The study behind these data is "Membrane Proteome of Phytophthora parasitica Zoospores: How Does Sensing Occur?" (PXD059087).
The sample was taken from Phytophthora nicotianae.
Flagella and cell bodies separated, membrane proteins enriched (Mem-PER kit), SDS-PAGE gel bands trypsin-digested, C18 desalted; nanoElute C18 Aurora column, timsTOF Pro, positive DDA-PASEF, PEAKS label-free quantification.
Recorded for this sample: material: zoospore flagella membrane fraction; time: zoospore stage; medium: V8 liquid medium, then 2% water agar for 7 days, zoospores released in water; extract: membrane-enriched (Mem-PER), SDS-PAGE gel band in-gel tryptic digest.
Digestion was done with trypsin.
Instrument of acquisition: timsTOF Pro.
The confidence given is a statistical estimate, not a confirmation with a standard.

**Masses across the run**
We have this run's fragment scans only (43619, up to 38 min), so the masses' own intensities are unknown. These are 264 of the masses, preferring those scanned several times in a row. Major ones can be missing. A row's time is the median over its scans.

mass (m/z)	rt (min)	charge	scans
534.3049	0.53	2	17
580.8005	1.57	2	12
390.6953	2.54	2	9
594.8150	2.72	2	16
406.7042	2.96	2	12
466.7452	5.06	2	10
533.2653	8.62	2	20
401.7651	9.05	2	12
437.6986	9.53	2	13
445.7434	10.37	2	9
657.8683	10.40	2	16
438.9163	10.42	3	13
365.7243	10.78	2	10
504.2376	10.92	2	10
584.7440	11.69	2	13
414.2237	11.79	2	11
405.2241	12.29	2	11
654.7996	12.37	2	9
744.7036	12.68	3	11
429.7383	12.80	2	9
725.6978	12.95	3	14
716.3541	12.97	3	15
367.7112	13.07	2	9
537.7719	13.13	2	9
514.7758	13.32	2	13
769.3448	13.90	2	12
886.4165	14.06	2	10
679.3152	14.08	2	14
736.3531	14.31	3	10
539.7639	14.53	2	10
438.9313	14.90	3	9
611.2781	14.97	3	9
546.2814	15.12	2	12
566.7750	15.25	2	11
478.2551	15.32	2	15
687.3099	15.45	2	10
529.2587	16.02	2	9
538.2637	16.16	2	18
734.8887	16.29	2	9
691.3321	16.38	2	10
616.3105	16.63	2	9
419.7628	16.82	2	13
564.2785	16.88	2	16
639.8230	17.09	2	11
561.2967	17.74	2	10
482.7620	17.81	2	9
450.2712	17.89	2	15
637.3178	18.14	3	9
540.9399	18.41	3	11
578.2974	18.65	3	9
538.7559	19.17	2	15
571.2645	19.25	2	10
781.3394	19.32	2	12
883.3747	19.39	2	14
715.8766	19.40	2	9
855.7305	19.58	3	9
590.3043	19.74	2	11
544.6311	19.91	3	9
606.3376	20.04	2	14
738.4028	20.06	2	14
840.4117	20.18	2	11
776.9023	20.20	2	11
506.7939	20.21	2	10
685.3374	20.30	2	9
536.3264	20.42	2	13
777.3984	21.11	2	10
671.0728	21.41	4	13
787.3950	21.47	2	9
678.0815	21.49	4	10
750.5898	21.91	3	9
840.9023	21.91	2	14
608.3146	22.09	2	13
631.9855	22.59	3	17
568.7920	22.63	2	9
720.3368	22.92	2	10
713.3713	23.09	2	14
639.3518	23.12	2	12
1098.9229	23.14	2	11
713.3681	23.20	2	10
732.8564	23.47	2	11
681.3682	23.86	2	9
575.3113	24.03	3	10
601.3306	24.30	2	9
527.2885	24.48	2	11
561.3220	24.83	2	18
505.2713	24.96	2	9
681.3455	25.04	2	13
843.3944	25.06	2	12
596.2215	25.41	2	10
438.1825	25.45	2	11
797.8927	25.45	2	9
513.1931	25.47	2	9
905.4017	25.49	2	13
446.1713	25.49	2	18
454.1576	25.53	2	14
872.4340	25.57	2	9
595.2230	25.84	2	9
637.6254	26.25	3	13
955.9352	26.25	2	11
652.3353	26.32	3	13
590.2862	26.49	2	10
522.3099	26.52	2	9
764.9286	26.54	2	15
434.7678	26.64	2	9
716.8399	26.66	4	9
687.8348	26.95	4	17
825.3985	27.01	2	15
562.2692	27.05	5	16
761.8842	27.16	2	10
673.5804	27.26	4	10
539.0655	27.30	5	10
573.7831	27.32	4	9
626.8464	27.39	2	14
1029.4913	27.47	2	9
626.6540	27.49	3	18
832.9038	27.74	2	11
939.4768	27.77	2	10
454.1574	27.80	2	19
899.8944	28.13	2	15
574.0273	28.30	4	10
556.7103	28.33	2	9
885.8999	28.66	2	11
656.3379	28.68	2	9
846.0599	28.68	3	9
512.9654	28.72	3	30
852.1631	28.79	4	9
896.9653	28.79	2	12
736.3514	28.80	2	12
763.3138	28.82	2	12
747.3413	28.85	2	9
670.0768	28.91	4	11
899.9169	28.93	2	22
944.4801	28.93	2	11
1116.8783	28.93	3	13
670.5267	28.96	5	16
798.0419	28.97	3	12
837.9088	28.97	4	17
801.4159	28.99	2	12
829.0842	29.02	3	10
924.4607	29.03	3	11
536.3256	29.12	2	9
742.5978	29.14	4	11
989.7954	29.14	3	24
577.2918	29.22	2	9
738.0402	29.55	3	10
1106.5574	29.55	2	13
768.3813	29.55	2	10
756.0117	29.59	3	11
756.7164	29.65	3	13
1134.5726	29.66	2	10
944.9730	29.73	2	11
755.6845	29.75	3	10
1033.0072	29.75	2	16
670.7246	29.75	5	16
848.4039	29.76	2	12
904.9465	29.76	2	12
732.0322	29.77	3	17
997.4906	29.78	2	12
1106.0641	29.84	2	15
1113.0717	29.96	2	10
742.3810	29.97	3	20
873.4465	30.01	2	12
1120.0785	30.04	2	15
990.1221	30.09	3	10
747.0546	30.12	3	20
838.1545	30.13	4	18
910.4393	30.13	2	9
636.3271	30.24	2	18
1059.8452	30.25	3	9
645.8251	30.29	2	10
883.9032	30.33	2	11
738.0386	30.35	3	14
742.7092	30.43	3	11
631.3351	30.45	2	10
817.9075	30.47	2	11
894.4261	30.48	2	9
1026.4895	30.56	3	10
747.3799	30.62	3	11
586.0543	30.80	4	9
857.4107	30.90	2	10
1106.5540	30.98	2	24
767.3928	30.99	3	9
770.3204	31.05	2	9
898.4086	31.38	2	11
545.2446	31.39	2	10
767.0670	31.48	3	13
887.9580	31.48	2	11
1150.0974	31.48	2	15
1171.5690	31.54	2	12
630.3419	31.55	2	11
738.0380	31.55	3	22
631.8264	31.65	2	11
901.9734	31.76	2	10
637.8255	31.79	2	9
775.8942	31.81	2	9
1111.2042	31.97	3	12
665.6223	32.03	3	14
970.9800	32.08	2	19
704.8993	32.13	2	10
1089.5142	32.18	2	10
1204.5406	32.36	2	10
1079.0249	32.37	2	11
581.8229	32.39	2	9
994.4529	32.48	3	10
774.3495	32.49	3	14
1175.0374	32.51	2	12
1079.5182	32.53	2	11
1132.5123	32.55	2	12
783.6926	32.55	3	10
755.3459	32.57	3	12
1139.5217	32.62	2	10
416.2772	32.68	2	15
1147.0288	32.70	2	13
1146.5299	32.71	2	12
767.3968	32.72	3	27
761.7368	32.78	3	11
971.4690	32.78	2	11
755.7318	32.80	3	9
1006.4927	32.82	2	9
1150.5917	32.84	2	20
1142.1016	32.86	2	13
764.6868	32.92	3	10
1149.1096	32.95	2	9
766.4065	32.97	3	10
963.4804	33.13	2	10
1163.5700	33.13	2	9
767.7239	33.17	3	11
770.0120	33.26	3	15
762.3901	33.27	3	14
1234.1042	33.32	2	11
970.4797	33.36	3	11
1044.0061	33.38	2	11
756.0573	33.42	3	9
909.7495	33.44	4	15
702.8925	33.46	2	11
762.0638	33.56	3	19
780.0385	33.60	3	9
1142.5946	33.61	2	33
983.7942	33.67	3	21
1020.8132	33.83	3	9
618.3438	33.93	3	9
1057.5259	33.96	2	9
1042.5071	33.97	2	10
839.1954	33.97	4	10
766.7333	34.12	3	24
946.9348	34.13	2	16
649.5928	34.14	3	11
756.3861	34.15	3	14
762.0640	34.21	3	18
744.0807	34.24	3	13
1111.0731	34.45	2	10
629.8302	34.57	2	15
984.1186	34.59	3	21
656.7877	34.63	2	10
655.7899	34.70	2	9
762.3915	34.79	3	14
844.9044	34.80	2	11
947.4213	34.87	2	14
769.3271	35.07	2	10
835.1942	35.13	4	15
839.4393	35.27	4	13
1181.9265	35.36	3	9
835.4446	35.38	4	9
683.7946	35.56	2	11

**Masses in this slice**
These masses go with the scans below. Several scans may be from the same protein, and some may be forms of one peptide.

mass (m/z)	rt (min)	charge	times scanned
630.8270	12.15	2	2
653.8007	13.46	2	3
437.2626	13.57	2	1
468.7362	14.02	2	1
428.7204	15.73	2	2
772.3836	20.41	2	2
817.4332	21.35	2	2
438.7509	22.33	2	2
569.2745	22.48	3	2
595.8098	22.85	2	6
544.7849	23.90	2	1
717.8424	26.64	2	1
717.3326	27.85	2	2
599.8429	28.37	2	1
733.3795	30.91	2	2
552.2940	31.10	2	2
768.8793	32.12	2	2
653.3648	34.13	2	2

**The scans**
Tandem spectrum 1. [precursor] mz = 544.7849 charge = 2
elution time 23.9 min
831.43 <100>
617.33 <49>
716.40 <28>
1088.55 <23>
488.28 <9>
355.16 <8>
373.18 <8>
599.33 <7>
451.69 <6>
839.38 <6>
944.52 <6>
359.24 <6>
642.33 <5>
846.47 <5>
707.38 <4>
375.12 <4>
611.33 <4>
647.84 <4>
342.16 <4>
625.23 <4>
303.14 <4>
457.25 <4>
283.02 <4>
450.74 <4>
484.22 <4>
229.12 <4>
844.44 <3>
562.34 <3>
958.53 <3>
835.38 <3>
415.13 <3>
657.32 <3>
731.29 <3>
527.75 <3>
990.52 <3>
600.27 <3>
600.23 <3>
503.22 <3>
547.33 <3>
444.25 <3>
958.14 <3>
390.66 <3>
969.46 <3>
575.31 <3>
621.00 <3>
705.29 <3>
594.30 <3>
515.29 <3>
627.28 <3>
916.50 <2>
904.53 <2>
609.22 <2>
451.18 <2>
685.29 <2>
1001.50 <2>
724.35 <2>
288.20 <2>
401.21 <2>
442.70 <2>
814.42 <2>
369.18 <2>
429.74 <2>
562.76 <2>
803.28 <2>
Peptide matches:
1) SGLDVEEAIR (almost certain, 99%)
From: 2-hydroxy-3-oxopropionate reductase (L914_06198, W2NLP9)
Fragment ions: 288.20 y2; 359.24 y3; 488.28 y4; 617.33 y5; 716.40 y6; 831.43 y7; 944.52 y8; 373.18 b4; 599.33 y5-H2O; 355.16 b4-H2O; 229.12 internal LD

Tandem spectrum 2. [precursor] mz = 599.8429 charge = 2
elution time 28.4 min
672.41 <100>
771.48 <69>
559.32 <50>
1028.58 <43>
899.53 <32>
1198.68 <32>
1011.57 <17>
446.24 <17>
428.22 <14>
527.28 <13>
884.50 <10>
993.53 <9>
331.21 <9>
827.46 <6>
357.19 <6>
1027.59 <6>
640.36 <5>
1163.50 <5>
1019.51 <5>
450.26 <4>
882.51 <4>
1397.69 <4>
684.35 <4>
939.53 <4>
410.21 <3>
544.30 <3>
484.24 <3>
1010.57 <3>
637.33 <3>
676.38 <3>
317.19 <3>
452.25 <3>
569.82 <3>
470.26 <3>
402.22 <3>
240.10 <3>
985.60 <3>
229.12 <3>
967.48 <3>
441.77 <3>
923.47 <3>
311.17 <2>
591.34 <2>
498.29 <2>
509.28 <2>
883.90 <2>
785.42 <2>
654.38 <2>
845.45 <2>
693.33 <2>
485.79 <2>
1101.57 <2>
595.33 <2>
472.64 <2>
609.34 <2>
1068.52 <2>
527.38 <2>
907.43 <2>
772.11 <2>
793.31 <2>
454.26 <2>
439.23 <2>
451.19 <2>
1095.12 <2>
Peptide matches:
1) AVEQVLLDGVR (almost certain, 99%)
From: 3-isopropylmalate dehydrogenase (AM587_10004838, W2HG16)
Fragment ions: 331.21 y3; 446.24 y4; 559.32 y5; 672.41 y6; 771.48 y7; 899.53 y8; 1028.58 y9; 428.22 b4; 527.28 b5; 640.36 b6; 882.51 y8-NH3; 1010.57 y9-H2O; 410.21 b4-H2O; 509.28 b5-H2O; 591.34 precursor-NH3 2+; 1198.68 precursor; 470.26 internal EQVL

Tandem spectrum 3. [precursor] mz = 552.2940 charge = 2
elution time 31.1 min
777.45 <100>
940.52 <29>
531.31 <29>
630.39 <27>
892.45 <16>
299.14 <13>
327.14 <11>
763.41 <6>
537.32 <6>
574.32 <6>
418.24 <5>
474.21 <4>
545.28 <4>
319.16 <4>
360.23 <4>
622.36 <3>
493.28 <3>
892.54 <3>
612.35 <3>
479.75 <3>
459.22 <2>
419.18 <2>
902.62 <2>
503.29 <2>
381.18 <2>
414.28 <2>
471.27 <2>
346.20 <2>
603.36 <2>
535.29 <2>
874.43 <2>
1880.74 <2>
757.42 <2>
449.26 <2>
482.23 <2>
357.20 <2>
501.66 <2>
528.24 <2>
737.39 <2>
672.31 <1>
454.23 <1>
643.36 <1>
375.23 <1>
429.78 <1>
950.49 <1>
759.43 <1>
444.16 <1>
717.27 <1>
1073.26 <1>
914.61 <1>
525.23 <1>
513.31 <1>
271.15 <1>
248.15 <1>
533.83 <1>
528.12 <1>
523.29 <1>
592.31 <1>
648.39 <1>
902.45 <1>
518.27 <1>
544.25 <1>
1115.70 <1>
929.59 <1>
Peptide matches:
1) YYFVLVDGK (almost certain, 99%)
From: Trans-aconitate 2-methyltransferase (AM587_10013277, A0A0W8DNW3)
Fragment ions: 319.16 y3; 418.24 y4; 531.31 y5; 630.39 y6; 777.45 y7; 940.52 y8; 327.14 b2; 474.21 b3; 513.31 y5-H2O; 299.14 a2; 360.23 internal FVL

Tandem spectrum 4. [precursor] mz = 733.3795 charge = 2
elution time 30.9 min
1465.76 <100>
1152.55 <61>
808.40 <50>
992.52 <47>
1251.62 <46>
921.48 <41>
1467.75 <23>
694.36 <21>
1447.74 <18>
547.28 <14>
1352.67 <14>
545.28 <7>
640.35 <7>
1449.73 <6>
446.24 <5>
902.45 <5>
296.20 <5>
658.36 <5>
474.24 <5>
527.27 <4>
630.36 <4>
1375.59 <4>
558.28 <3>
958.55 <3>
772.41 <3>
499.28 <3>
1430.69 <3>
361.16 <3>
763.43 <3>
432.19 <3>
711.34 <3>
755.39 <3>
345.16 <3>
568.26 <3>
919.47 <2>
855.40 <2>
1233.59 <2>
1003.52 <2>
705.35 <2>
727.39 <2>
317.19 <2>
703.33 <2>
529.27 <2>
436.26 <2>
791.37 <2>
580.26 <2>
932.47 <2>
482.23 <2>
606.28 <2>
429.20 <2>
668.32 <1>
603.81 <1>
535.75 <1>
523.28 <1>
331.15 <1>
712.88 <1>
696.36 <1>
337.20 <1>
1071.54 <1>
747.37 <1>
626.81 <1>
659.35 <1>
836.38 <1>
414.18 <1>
Peptide matches:
1) LTVC[Carbamidomethyl]ALNFTEAAR (almost certain, 99%)
From: 60S ribosomal protein L18-2 (AM587_10009808, A0A0W8BXI1)
Fragment ions: 317.19 y3; 446.24 y4; 547.28 y5; 694.36 y6; 808.40 y7; 921.48 y8; 992.52 y9; 1152.55 y10; 1251.62 y11; 1352.67 y12; 474.24 b4; 545.28 b5; 658.36 b6; 772.41 b7; 919.47 b8; 529.27 y5-H2O; 791.37 y7-NH3; 568.26 y10-NH3 2+; 1233.59 y11-H2O; 668.32 y12-NH3 2+; 296.20 b3-H2O; 527.27 b5-H2O; 640.35 b6-H2O; 755.39 b7-NH3; 902.45 b8-NH3; 630.36 a6; 1465.76 precursor; 432.19 internal TVC[Carbamidomethyl]A

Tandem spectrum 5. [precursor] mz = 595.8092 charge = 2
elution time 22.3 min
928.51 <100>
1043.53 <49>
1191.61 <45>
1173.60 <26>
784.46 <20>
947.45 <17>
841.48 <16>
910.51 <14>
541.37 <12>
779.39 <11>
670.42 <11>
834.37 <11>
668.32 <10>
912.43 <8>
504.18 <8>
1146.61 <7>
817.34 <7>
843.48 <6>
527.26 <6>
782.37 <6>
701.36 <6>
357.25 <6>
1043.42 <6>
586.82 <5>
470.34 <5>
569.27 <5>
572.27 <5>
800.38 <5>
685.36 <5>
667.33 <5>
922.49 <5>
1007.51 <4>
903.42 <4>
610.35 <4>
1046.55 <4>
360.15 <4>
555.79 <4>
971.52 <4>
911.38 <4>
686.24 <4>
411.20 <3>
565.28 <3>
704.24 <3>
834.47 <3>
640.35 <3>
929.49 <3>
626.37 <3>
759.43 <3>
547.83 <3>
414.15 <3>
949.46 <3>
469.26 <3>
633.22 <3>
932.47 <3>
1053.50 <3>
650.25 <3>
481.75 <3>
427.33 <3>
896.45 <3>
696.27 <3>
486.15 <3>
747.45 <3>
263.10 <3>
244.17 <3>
Peptide matches:
1) FDSGNEALLPK (almost certain, 99%)
From: Uncharacterized protein (L914_02099, W2P0Q5)
Fragment ions: 244.17 y2; 357.25 y3; 541.37 y5; 670.42 y6; 784.46 y7; 841.48 y8; 928.51 y9; 1043.53 y10; 263.10 b2; 650.25 b6; 834.37 b8; 947.45 b9; 910.51 y9-H2O; 504.18 b5-NH3; 633.22 b6-NH3; 704.24 b7-NH3; 817.34 b8-NH3

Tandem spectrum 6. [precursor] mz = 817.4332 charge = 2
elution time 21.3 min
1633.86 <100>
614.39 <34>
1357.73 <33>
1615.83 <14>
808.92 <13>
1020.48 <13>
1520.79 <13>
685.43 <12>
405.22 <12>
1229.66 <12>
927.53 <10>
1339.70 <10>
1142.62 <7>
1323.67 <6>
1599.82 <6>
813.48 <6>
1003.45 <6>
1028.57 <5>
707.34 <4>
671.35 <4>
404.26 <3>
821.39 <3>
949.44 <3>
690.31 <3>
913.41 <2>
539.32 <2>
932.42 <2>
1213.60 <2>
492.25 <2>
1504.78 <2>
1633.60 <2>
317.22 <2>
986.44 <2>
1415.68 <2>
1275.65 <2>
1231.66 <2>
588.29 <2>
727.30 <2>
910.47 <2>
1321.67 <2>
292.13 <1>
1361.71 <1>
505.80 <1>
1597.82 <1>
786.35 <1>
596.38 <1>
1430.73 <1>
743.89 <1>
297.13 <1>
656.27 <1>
Peptide matches:
1) LYQSNTNQAPLSLGK (almost certain, 99%)
From: 60S ribosomal protein L18-2 (AM587_10009808, A0A0W8BXI1)
Fragment ions: 317.22 y3; 404.26 y4; 614.39 y6; 685.43 y7; 813.48 y8; 927.53 y9; 1028.57 y10; 1142.62 y11; 1229.66 y12; 1357.73 y13; 1520.79 y14; 405.22 b3; 492.25 b4; 707.34 b6; 821.39 b7; 949.44 b8; 1020.48 b9; 1430.73 b13; 596.38 y6-H2O; 1339.70 y13-H2O; 588.29 b5-H2O; 690.31 b6-NH3; 932.42 b8-NH3; 1003.45 b9-NH3; 1213.60 b11-NH3; 808.92 precursor-NH3 2+; 1633.86 precursor

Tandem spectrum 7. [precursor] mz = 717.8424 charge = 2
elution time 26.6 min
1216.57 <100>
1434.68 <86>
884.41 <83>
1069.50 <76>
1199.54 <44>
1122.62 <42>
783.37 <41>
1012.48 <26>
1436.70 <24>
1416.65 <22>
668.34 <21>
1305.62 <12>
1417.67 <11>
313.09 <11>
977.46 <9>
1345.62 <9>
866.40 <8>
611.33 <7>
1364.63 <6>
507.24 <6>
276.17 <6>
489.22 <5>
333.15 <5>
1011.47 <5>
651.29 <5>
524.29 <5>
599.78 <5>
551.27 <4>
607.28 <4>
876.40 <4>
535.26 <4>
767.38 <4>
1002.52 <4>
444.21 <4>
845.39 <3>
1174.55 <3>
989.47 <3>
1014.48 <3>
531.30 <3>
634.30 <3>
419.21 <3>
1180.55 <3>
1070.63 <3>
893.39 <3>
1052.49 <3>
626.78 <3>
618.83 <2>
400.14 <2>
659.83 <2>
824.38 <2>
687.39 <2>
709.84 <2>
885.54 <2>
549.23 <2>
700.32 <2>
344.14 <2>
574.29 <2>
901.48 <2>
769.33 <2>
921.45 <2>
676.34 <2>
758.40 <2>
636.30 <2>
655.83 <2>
Peptide matches:
1) AFFGQTDGSFTTR (almost certain, 99%)
From: Ribose-5-phosphate isomerase (AM587_10012473, A0A0W8CG49)
Fragment ions: 276.17 y2; 524.29 y4; 611.33 y5; 668.34 y6; 783.37 y7; 884.41 y8; 1012.48 y9; 1069.50 y10; 535.26 y10 2+; 1216.57 y11; 551.27 b5; 824.38 b8; 866.40 y8-H2O; 1052.49 y10-NH3; 1199.54 y11-NH3; 599.78 y11-H2O 2+; 1345.62 y12-H2O; 634.30 b6-H2O; 893.39 b9-H2O; 333.15 internal FGQ

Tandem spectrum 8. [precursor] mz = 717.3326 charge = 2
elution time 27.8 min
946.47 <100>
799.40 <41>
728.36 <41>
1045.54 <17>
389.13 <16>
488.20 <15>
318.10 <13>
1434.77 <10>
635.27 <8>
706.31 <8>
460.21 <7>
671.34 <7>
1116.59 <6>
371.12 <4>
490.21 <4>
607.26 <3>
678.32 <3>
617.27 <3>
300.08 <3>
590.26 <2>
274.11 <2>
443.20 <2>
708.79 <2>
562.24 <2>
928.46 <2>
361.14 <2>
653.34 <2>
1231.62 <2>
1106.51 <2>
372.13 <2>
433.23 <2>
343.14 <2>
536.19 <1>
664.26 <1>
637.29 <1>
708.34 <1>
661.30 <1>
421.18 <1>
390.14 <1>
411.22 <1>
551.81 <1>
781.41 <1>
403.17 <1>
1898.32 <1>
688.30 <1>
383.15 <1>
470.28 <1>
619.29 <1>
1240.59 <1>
Peptide matches:
1) DSDAVFAGPYTYK (almost certain, 99%)
From: glucan endo-1,3-beta-D-glucosidase (L914_11064, W2N4R4)
Fragment ions: 411.22 y3; 671.34 y5; 728.36 y6; 799.40 y7; 946.47 y8; 1045.54 y9; 1116.59 y10; 1231.62 y11; 318.10 b3; 389.13 b4; 488.20 b5; 635.27 b6; 706.31 b7; 653.34 y5-H2O; 928.46 y8-H2O; 300.08 b3-H2O; 371.12 b4-H2O; 617.27 b6-H2O; 688.30 b7-H2O; 361.14 a4; 460.21 a5; 708.34 precursor-H2O 2+; 274.11 internal SDA

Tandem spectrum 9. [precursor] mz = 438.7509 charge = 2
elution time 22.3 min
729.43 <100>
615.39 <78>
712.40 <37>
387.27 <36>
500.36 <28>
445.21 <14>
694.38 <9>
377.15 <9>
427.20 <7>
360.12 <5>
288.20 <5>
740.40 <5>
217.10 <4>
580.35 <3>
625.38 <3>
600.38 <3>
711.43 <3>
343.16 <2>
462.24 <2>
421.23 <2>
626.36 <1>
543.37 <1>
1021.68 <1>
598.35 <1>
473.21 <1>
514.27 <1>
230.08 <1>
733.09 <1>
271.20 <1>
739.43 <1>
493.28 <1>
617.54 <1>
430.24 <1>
Peptide matches:
1) FNDIVLR (almost certain, 99%)
From: 60S ribosomal protein L18-2 (AM587_10009808, A0A0W8BXI1)
Fragment ions: 288.20 y2; 387.27 y3; 500.36 y4; 615.39 y5; 729.43 y6; 377.15 b3; 598.35 y5-NH3; 712.40 y6-NH3; 360.12 b3-NH3; 430.24 precursor-NH3 2+; 343.16 internal NDI

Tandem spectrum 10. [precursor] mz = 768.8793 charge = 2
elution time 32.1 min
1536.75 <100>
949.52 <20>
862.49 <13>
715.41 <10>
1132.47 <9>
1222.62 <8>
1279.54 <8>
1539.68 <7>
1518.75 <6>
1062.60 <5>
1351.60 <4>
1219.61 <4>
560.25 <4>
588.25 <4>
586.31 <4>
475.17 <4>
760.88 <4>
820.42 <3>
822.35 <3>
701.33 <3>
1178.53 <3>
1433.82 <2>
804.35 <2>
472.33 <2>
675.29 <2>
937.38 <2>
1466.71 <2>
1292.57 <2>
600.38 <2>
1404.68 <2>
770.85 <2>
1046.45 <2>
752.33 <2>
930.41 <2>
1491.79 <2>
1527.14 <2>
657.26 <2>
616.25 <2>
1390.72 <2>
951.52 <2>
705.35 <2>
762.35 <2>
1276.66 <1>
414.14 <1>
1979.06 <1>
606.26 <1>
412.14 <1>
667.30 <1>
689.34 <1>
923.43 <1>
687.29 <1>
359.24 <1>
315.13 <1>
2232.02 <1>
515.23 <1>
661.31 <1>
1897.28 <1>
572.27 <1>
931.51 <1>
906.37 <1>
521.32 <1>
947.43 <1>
Peptide matches:
1) AGGEC[Carbamidomethyl]LSFDQLALR (almost certain, 99%)
From: 60S ribosomal protein L18-2 (AM587_10009808, A0A0W8BXI1)
Fragment ions: 359.24 y3; 472.33 y4; 600.38 y5; 715.41 y6; 862.49 y7; 949.52 y8; 1062.60 y9; 1222.62 y10; 315.13 b4; 475.17 b5; 588.25 b6; 675.29 b7; 822.35 b8; 937.38 b9; 1178.53 b11; 931.51 y8-H2O; 657.26 b7-H2O; 804.35 b8-H2O; 560.25 a6; 1536.75 precursor

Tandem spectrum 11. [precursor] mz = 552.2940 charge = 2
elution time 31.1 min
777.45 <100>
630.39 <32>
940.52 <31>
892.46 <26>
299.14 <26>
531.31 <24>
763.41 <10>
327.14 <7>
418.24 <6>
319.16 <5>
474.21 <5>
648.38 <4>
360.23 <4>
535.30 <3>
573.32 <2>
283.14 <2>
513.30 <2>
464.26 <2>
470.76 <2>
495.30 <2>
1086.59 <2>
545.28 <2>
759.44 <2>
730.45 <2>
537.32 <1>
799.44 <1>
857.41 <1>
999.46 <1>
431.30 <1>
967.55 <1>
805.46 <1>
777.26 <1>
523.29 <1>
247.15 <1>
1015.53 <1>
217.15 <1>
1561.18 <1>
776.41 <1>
The same precursor as scan 3 and at about the same time. The peaks in common include that scan's b2, b3, y3, y4, y5, y6, y7 and y8.
Peptide matches:
1) YYFVLVDGK (almost certain, 99%)
From: Trans-aconitate 2-methyltransferase (AM587_10013277, A0A0W8DNW3)
Fragment ions: 319.16 y3; 418.24 y4; 531.31 y5; 630.39 y6; 777.45 y7; 940.52 y8; 470.76 y8 2+; 327.14 b2; 474.21 b3; 513.30 y5-H2O; 759.44 y7-H2O; 299.14 a2; 247.15 internal FV; 360.23 internal FVL; 523.29 internal YFVL

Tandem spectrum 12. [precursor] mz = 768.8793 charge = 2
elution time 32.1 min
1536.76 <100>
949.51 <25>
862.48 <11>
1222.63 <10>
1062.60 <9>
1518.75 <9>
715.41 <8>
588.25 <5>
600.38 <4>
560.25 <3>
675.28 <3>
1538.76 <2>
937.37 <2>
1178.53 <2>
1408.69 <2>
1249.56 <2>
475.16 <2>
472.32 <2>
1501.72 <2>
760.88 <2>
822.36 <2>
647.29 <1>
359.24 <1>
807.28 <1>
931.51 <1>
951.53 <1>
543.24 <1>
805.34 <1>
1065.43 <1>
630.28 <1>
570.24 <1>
Same precursor as scan 10 and at about the same time. The peaks in common include that scan's y3, y4, y5, y6, y7, y8, y9 and y10.
Peptide matches:
1) AGGEC[Carbamidomethyl]LSFDQLALR (almost certain, 99%)
From: 60S ribosomal protein L18-2 (AM587_10009808, A0A0W8BXI1)
Fragment ions: 359.24 y3; 472.32 y4; 600.38 y5; 715.41 y6; 862.48 y7; 949.51 y8; 1062.60 y9; 1222.63 y10; 1408.69 y12; 475.16 b5; 588.25 b6; 675.28 b7; 822.36 b8; 937.37 b9; 1065.43 b10; 1178.53 b11; 1249.56 b12; 931.51 y8-H2O; 570.24 b6-H2O; 560.25 a6; 1536.76 precursor

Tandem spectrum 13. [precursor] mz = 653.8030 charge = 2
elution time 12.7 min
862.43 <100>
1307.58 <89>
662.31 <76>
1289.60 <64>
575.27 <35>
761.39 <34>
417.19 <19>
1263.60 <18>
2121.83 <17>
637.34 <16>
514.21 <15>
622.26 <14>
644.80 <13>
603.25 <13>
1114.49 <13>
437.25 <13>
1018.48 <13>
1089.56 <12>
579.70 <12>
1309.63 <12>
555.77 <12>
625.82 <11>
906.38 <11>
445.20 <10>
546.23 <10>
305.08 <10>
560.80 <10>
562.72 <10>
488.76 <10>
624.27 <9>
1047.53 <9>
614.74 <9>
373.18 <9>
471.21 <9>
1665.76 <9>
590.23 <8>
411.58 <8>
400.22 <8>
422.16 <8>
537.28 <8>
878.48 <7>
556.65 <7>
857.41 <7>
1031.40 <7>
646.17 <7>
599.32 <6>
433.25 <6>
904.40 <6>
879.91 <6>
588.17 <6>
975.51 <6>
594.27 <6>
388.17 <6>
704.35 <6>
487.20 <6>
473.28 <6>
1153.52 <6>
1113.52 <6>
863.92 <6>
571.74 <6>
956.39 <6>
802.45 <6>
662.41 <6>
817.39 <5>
Peptide matches:
1) GC[Carbamidomethyl]GGITVSPTSDR (highly likely, 90%)
From: SMP-30/Gluconolactonase/LRE-like region domain-containing protein (L916_07903, W2J3P6)
Fragment ions: 575.27 y5; 662.31 y6; 761.39 y7; 862.43 y8; 975.51 y9; 1089.56 y11; 546.23 b6; 1114.49 b12-H2O; 644.80 precursor-H2O 2+

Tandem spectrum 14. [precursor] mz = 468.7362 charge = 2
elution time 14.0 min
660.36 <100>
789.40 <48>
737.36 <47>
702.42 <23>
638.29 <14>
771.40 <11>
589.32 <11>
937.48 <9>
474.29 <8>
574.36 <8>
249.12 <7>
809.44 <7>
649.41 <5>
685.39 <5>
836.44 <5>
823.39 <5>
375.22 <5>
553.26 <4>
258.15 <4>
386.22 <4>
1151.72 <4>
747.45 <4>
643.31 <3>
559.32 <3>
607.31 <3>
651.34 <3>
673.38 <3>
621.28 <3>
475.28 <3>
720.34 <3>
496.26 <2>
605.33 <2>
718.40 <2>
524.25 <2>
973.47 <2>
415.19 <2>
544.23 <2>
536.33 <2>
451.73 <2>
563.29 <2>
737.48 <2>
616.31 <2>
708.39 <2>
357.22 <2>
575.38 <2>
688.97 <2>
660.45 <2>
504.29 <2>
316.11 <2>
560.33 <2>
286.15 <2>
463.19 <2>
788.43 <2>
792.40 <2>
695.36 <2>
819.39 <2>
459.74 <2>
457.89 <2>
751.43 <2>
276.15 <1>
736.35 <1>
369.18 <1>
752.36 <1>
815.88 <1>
Peptide matches:
1) FEADVVEK (almost certain, 99%)
From: Uncharacterized protein (AM587_10017600, A0A0W8D6C9)
Fragment ions: 276.15 y2; 375.22 y3; 474.29 y4; 589.32 y5; 660.36 y6; 789.40 y7; 463.19 b4; 258.15 y2-H2O; 771.40 y7-H2O; 643.31 b6-H2O; 249.12 a2; 459.74 precursor-H2O 2+; 316.11 internal EAD

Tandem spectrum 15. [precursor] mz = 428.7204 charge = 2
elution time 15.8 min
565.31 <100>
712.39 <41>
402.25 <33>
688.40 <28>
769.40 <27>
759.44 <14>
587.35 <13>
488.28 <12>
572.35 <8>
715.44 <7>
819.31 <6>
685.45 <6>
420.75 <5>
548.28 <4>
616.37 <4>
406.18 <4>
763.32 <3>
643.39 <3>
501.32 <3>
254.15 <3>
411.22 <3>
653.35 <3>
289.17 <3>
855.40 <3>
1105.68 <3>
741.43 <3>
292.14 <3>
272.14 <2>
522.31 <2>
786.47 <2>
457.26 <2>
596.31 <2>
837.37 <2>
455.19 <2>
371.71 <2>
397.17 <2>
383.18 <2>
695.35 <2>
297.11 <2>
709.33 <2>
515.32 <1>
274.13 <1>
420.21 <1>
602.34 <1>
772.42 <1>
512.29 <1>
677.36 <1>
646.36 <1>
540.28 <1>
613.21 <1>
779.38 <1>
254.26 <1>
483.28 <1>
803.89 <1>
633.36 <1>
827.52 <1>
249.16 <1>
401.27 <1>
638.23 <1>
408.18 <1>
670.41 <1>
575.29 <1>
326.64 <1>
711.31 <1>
Peptide matches:
1) SGFYLNR (almost certain, 99%)
From: Trans-aconitate 2-methyltransferase (AM587_10013277, A0A0W8DNW3)
Fragment ions: 289.17 y2; 402.25 y3; 565.31 y4; 712.39 y5; 769.40 y6; 455.19 b4; 695.35 y5-NH3; 420.21 precursor-NH3 2+

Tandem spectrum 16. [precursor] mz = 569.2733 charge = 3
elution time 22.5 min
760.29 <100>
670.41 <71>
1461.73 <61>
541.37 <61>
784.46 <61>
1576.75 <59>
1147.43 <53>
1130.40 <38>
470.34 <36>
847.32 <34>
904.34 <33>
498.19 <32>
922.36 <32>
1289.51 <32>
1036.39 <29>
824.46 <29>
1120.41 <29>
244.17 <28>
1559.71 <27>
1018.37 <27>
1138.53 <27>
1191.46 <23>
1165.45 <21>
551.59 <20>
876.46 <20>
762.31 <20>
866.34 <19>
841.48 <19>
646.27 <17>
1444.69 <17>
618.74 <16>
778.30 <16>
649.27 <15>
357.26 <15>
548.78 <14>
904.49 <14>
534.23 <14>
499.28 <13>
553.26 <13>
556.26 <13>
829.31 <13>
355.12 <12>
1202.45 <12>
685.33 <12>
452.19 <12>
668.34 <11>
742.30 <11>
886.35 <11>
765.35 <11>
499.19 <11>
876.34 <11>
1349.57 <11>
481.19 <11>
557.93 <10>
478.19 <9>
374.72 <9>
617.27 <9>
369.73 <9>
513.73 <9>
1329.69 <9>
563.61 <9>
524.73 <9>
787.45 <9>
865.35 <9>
Relative to scan 5, this peptide measures about 515.19 Da heavier. The peaks in common include scan 5's y2, y3, y5, y6, y7 and y8. Shifted by that mass: that scan's b2 to 778.30 (b6 here), b6 to 1165.45 (b10 here), b8 to 1349.57 (b12 here).
Peptide matches:
1) EDDRFDSGNEALLPK (almost certain, 99%)
From: Uncharacterized protein (L914_02099, W2P0Q5)
Fragment ions: 244.17 y2; 357.26 y3; 470.34 y4; 541.37 y5; 670.41 y6; 784.46 y7; 841.48 y8; 1461.73 y13; 1576.75 y14; 778.30 b6; 865.35 b7; 922.36 b8; 1036.39 b9; 1165.45 b10; 618.74 b11 2+; 1349.57 b12; 1559.71 b14; 824.46 y8-NH3; 1329.69 y12-NH3; 1444.69 y13-NH3; 498.19 b4-H2O; 499.19 b4-NH3; 760.29 b6-H2O; 847.32 b7-H2O; 904.34 b8-H2O; 1018.37 b9-H2O; 1147.43 b10-H2O; 534.23 internal DDRF

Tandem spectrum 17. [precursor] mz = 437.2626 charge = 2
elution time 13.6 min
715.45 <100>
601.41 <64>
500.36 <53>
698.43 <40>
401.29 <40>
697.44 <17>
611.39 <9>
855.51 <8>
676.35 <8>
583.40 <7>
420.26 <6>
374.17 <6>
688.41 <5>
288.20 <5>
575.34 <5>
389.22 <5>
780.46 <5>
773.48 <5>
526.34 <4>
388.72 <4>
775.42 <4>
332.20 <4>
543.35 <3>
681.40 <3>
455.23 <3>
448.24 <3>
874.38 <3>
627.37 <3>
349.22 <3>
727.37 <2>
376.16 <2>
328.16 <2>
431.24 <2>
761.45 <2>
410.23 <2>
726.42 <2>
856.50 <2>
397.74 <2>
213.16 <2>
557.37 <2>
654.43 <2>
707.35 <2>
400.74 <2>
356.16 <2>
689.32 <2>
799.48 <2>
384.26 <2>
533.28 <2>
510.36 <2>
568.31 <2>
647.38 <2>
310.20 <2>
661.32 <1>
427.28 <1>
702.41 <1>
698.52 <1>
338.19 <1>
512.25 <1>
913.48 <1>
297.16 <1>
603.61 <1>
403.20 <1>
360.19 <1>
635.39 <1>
Peptide matches:
1) GTNTVLLR (almost certain, 99%)
From: 60S ribosomal protein L18-2 (AM587_10009808, A0A0W8BXI1)
Fragment ions: 288.20 y2; 401.29 y3; 500.36 y4; 601.41 y5; 715.45 y6; 384.26 y3-NH3; 583.40 y5-H2O; 697.44 y6-H2O; 698.43 y6-NH3; 349.22 y6-H2O 2+; 356.16 b4-H2O; 455.23 b5-H2O; 568.31 b6-H2O; 681.40 b7-H2O; 213.16 internal VL

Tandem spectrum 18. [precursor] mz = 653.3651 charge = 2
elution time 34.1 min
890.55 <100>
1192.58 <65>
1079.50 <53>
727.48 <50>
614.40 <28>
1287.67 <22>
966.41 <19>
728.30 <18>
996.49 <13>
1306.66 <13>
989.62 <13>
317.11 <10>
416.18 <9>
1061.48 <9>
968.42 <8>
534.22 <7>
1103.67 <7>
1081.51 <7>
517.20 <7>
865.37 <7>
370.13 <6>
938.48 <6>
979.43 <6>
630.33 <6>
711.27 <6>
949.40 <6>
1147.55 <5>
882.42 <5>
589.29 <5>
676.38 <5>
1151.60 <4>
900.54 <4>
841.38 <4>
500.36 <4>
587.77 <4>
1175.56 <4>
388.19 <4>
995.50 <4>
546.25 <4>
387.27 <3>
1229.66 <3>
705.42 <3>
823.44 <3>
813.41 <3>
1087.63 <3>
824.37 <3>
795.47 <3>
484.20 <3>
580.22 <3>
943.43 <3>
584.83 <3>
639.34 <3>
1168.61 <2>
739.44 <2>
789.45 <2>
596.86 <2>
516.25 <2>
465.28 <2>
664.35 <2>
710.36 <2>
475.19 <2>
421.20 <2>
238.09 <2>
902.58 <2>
Peptide matches:
1) SDNVYLNLLVR (almost certain, 99%)
From: 60S ribosomal protein L18-2 (AM587_10009808, A0A0W8BXI1)
Fragment ions: 387.27 y3; 500.36 y4; 614.40 y5; 727.48 y6; 890.55 y7; 989.62 y8; 1103.67 y9; 317.11 b3; 416.18 b4

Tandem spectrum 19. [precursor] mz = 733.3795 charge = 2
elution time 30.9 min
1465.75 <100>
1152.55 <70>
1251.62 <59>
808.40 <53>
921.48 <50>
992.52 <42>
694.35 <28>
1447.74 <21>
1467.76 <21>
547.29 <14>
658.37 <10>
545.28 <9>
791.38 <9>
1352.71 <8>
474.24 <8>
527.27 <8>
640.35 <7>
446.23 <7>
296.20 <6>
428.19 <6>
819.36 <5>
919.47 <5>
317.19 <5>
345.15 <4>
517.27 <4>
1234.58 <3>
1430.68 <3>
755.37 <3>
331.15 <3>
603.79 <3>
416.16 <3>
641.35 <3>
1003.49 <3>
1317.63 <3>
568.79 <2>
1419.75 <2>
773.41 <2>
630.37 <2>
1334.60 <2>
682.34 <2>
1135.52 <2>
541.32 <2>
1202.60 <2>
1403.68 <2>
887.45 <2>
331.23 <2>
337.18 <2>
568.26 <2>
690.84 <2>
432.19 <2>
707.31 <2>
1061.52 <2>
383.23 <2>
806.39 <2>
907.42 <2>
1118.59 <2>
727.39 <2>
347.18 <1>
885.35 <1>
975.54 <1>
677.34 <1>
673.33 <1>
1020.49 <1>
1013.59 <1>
Same precursor as scan 4 and at about the same time. Recurring here: that scan's y4, y5, y6, y7, y8, y9, y10 and y11.
Peptide matches:
1) LTVC[Carbamidomethyl]ALNFTEAAR (almost certain, 99%)
From: 60S ribosomal protein L18-2 (AM587_10009808, A0A0W8BXI1)
Fragment ions: 317.19 y3; 446.23 y4; 547.29 y5; 694.35 y6; 808.40 y7; 921.48 y8; 992.52 y9; 1152.55 y10; 1251.62 y11; 474.24 b4; 545.28 b5; 658.37 b6; 919.47 b8; 791.38 y7-NH3; 1135.52 y10-NH3; 568.26 y10-NH3 2+; 1234.58 y11-NH3; 296.20 b3-H2O; 527.27 b5-H2O; 640.35 b6-H2O; 755.37 b7-NH3; 1003.49 b9-NH3; 1202.60 b11-H2O; 630.37 a6; 1465.75 precursor; 331.15 internal VC[Carbamidomethyl]A; 432.19 internal TVC[Carbamidomethyl]A

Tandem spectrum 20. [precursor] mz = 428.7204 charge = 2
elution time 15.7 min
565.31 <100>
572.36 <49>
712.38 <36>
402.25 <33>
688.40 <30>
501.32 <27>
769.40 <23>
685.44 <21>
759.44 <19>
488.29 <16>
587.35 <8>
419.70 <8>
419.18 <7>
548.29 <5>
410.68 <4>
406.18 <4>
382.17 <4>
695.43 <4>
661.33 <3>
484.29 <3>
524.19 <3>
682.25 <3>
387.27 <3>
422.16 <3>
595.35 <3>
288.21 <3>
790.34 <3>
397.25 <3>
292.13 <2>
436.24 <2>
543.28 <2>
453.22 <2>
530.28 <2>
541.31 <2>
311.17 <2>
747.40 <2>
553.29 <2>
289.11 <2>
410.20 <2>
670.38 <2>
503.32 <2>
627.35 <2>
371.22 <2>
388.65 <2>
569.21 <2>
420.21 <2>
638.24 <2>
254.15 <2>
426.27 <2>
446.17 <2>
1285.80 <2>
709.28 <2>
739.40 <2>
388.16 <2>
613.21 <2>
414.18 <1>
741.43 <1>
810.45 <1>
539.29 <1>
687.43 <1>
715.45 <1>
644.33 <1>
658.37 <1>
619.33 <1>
Same precursor as scan 15 and at about the same time. Shared peaks include that scan's y3, y4, y5 and y6.
Peptide matches:
1) SGFYLNR (highly likely, 90%)
From: Trans-aconitate 2-methyltransferase (AM587_10013277, A0A0W8DNW3)
Fragment ions: 402.25 y3; 565.31 y4; 712.38 y5; 769.40 y6; 292.13 b3; 548.29 y4-NH3; 420.21 precursor-NH3 2+
Further peaks fit a co-eluting peptide: GNLANVIR/2 at m/z 428.76, with 387.27 y3; 501.32 y4; 572.36 y5; 685.44 y6

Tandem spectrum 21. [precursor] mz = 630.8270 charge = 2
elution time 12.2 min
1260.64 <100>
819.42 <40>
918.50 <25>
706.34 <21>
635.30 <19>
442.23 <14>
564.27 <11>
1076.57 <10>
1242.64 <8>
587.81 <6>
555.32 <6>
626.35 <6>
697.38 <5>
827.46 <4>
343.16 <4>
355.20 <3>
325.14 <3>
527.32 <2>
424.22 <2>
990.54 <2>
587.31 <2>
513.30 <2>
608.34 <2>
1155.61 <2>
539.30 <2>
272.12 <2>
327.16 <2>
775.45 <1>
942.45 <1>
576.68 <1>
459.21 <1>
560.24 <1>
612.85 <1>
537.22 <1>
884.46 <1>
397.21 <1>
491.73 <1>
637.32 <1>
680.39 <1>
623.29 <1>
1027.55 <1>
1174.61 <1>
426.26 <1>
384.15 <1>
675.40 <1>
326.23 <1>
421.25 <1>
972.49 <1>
Peptide matches:
1) SPSAVIAAGDASSK (almost certain, 99%)
From: Uncharacterized protein (L914_02099, W2P0Q5)
Fragment ions: 564.27 y6; 635.30 y7; 706.34 y8; 819.42 y9; 918.50 y10; 1076.57 y12; 587.31 y13 2+; 272.12 b3; 343.16 b4; 442.23 b5; 555.32 b6; 626.35 b7; 697.38 b8; 972.49 y11-NH3; 1155.61 y13-H2O; 424.22 b5-H2O; 608.34 b7-H2O; 1260.64 precursor

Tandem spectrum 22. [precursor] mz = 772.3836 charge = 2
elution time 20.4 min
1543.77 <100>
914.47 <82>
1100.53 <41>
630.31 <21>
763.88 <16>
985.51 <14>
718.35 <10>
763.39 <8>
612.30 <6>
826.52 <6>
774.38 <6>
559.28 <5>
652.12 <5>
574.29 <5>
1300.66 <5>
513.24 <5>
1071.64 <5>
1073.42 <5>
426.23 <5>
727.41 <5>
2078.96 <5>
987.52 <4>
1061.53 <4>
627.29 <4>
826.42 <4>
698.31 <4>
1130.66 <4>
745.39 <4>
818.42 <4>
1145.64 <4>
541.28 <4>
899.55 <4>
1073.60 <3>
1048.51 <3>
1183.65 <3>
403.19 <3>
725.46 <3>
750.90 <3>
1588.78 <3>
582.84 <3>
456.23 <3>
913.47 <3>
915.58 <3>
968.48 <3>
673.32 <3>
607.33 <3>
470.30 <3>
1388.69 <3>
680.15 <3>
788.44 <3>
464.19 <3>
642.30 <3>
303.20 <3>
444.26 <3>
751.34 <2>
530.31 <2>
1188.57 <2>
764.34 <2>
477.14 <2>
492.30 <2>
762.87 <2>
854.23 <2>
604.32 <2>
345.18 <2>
Peptide matches:
1) GVSSLDAPVSGGDVGAR (highly likely, 90%)
From: 2-hydroxy-3-oxopropionate reductase (L914_06198, W2NLP9)
Fragment ions: 574.29 y6; 718.35 y8; 914.47 y10; 985.51 y11; 1100.53 y12; 1300.66 y14; 559.28 b6; 630.31 b7; 826.42 b9; 913.47 b10; 968.48 y11-NH3; 426.23 b5-H2O; 612.30 b7-H2O; 763.39 precursor-H2O 2+; 763.88 precursor-NH3 2+

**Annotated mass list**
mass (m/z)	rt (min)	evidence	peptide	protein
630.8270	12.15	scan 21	SPSAVIAAGDASSK	Uncharacterized protein (W2P0Q5)
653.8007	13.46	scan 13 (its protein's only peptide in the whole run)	GC[Carbamidomethyl]GGITVSPTSDR	SMP-30/Gluconolactonase/LRE-like region domain-containing protein (W2J3P6) (rests on one peptide)
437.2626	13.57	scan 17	GTNTVLLR	60S ribosomal protein L18-2 (A0A0W8BXI1)
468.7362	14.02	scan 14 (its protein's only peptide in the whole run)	FEADVVEK	Uncharacterized protein (A0A0W8D6C9) (rests on one peptide)
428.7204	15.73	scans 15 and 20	SGFYLNR	Trans-aconitate 2-methyltransferase (A0A0W8DNW3)
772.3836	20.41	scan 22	GVSSLDAPVSGGDVGAR	2-hydroxy-3-oxopropionate reductase (W2NLP9)
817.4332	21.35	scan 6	LYQSNTNQAPLSLGK	60S ribosomal protein L18-2 (A0A0W8BXI1)
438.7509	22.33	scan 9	FNDIVLR	60S ribosomal protein L18-2 (A0A0W8BXI1)
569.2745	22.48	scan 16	EDDRFDSGNEALLPK	Uncharacterized protein (W2P0Q5)
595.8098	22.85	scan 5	FDSGNEALLPK	Uncharacterized protein (W2P0Q5)
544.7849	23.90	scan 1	SGLDVEEAIR	2-hydroxy-3-oxopropionate reductase (W2NLP9)
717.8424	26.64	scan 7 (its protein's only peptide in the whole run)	AFFGQTDGSFTTR	Ribose-5-phosphate isomerase (A0A0W8CG49) (rests on one peptide)
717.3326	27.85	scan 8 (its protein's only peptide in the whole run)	DSDAVFAGPYTYK	glucan endo-1,3-beta-D-glucosidase (W2N4R4) (rests on one peptide)
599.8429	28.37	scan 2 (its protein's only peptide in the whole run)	AVEQVLLDGVR	3-isopropylmalate dehydrogenase (W2HG16) (rests on one peptide)
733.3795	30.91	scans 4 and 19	LTVC[Carbamidomethyl]ALNFTEAAR	60S ribosomal protein L18-2 (A0A0W8BXI1)
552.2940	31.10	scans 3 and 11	YYFVLVDGK	Trans-aconitate 2-methyltransferase (A0A0W8DNW3)
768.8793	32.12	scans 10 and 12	AGGEC[Carbamidomethyl]LSFDQLALR	60S ribosomal protein L18-2 (A0A0W8BXI1)
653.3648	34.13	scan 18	SDNVYLNLLVR	60S ribosomal protein L18-2 (A0A0W8BXI1)

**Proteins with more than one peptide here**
- Scans 1 and 22: 2 peptides of 2-hydroxy-3-oxopropionate reductase (L914_06198, W2NLP9). These scans cover residues 119-135 and 201-210 of its 300 residues.
- Scans 3, 11, 15 and 20: 2 peptides of Trans-aconitate 2-methyltransferase (AM587_10013277, A0A0W8DNW3). These scans cover residues 508-516 and 571-577 of its 585 residues.
- Scans 4, 6, 9, 10, 12, 17, 18 and 19: 6 peptides of 60S ribosomal protein L18-2 (AM587_10009808, A0A0W8BXI1). These scans cover residues 65-75, 88-94, 96-110, 141-153, 159-172 and 176-183 of its 235 residues.
- Scans 5, 16 and 21: 3 peptides of Uncharacterized protein (L914_02099, W2P0Q5). These scans cover residues 8-22 and 47-60 of its 296 residues.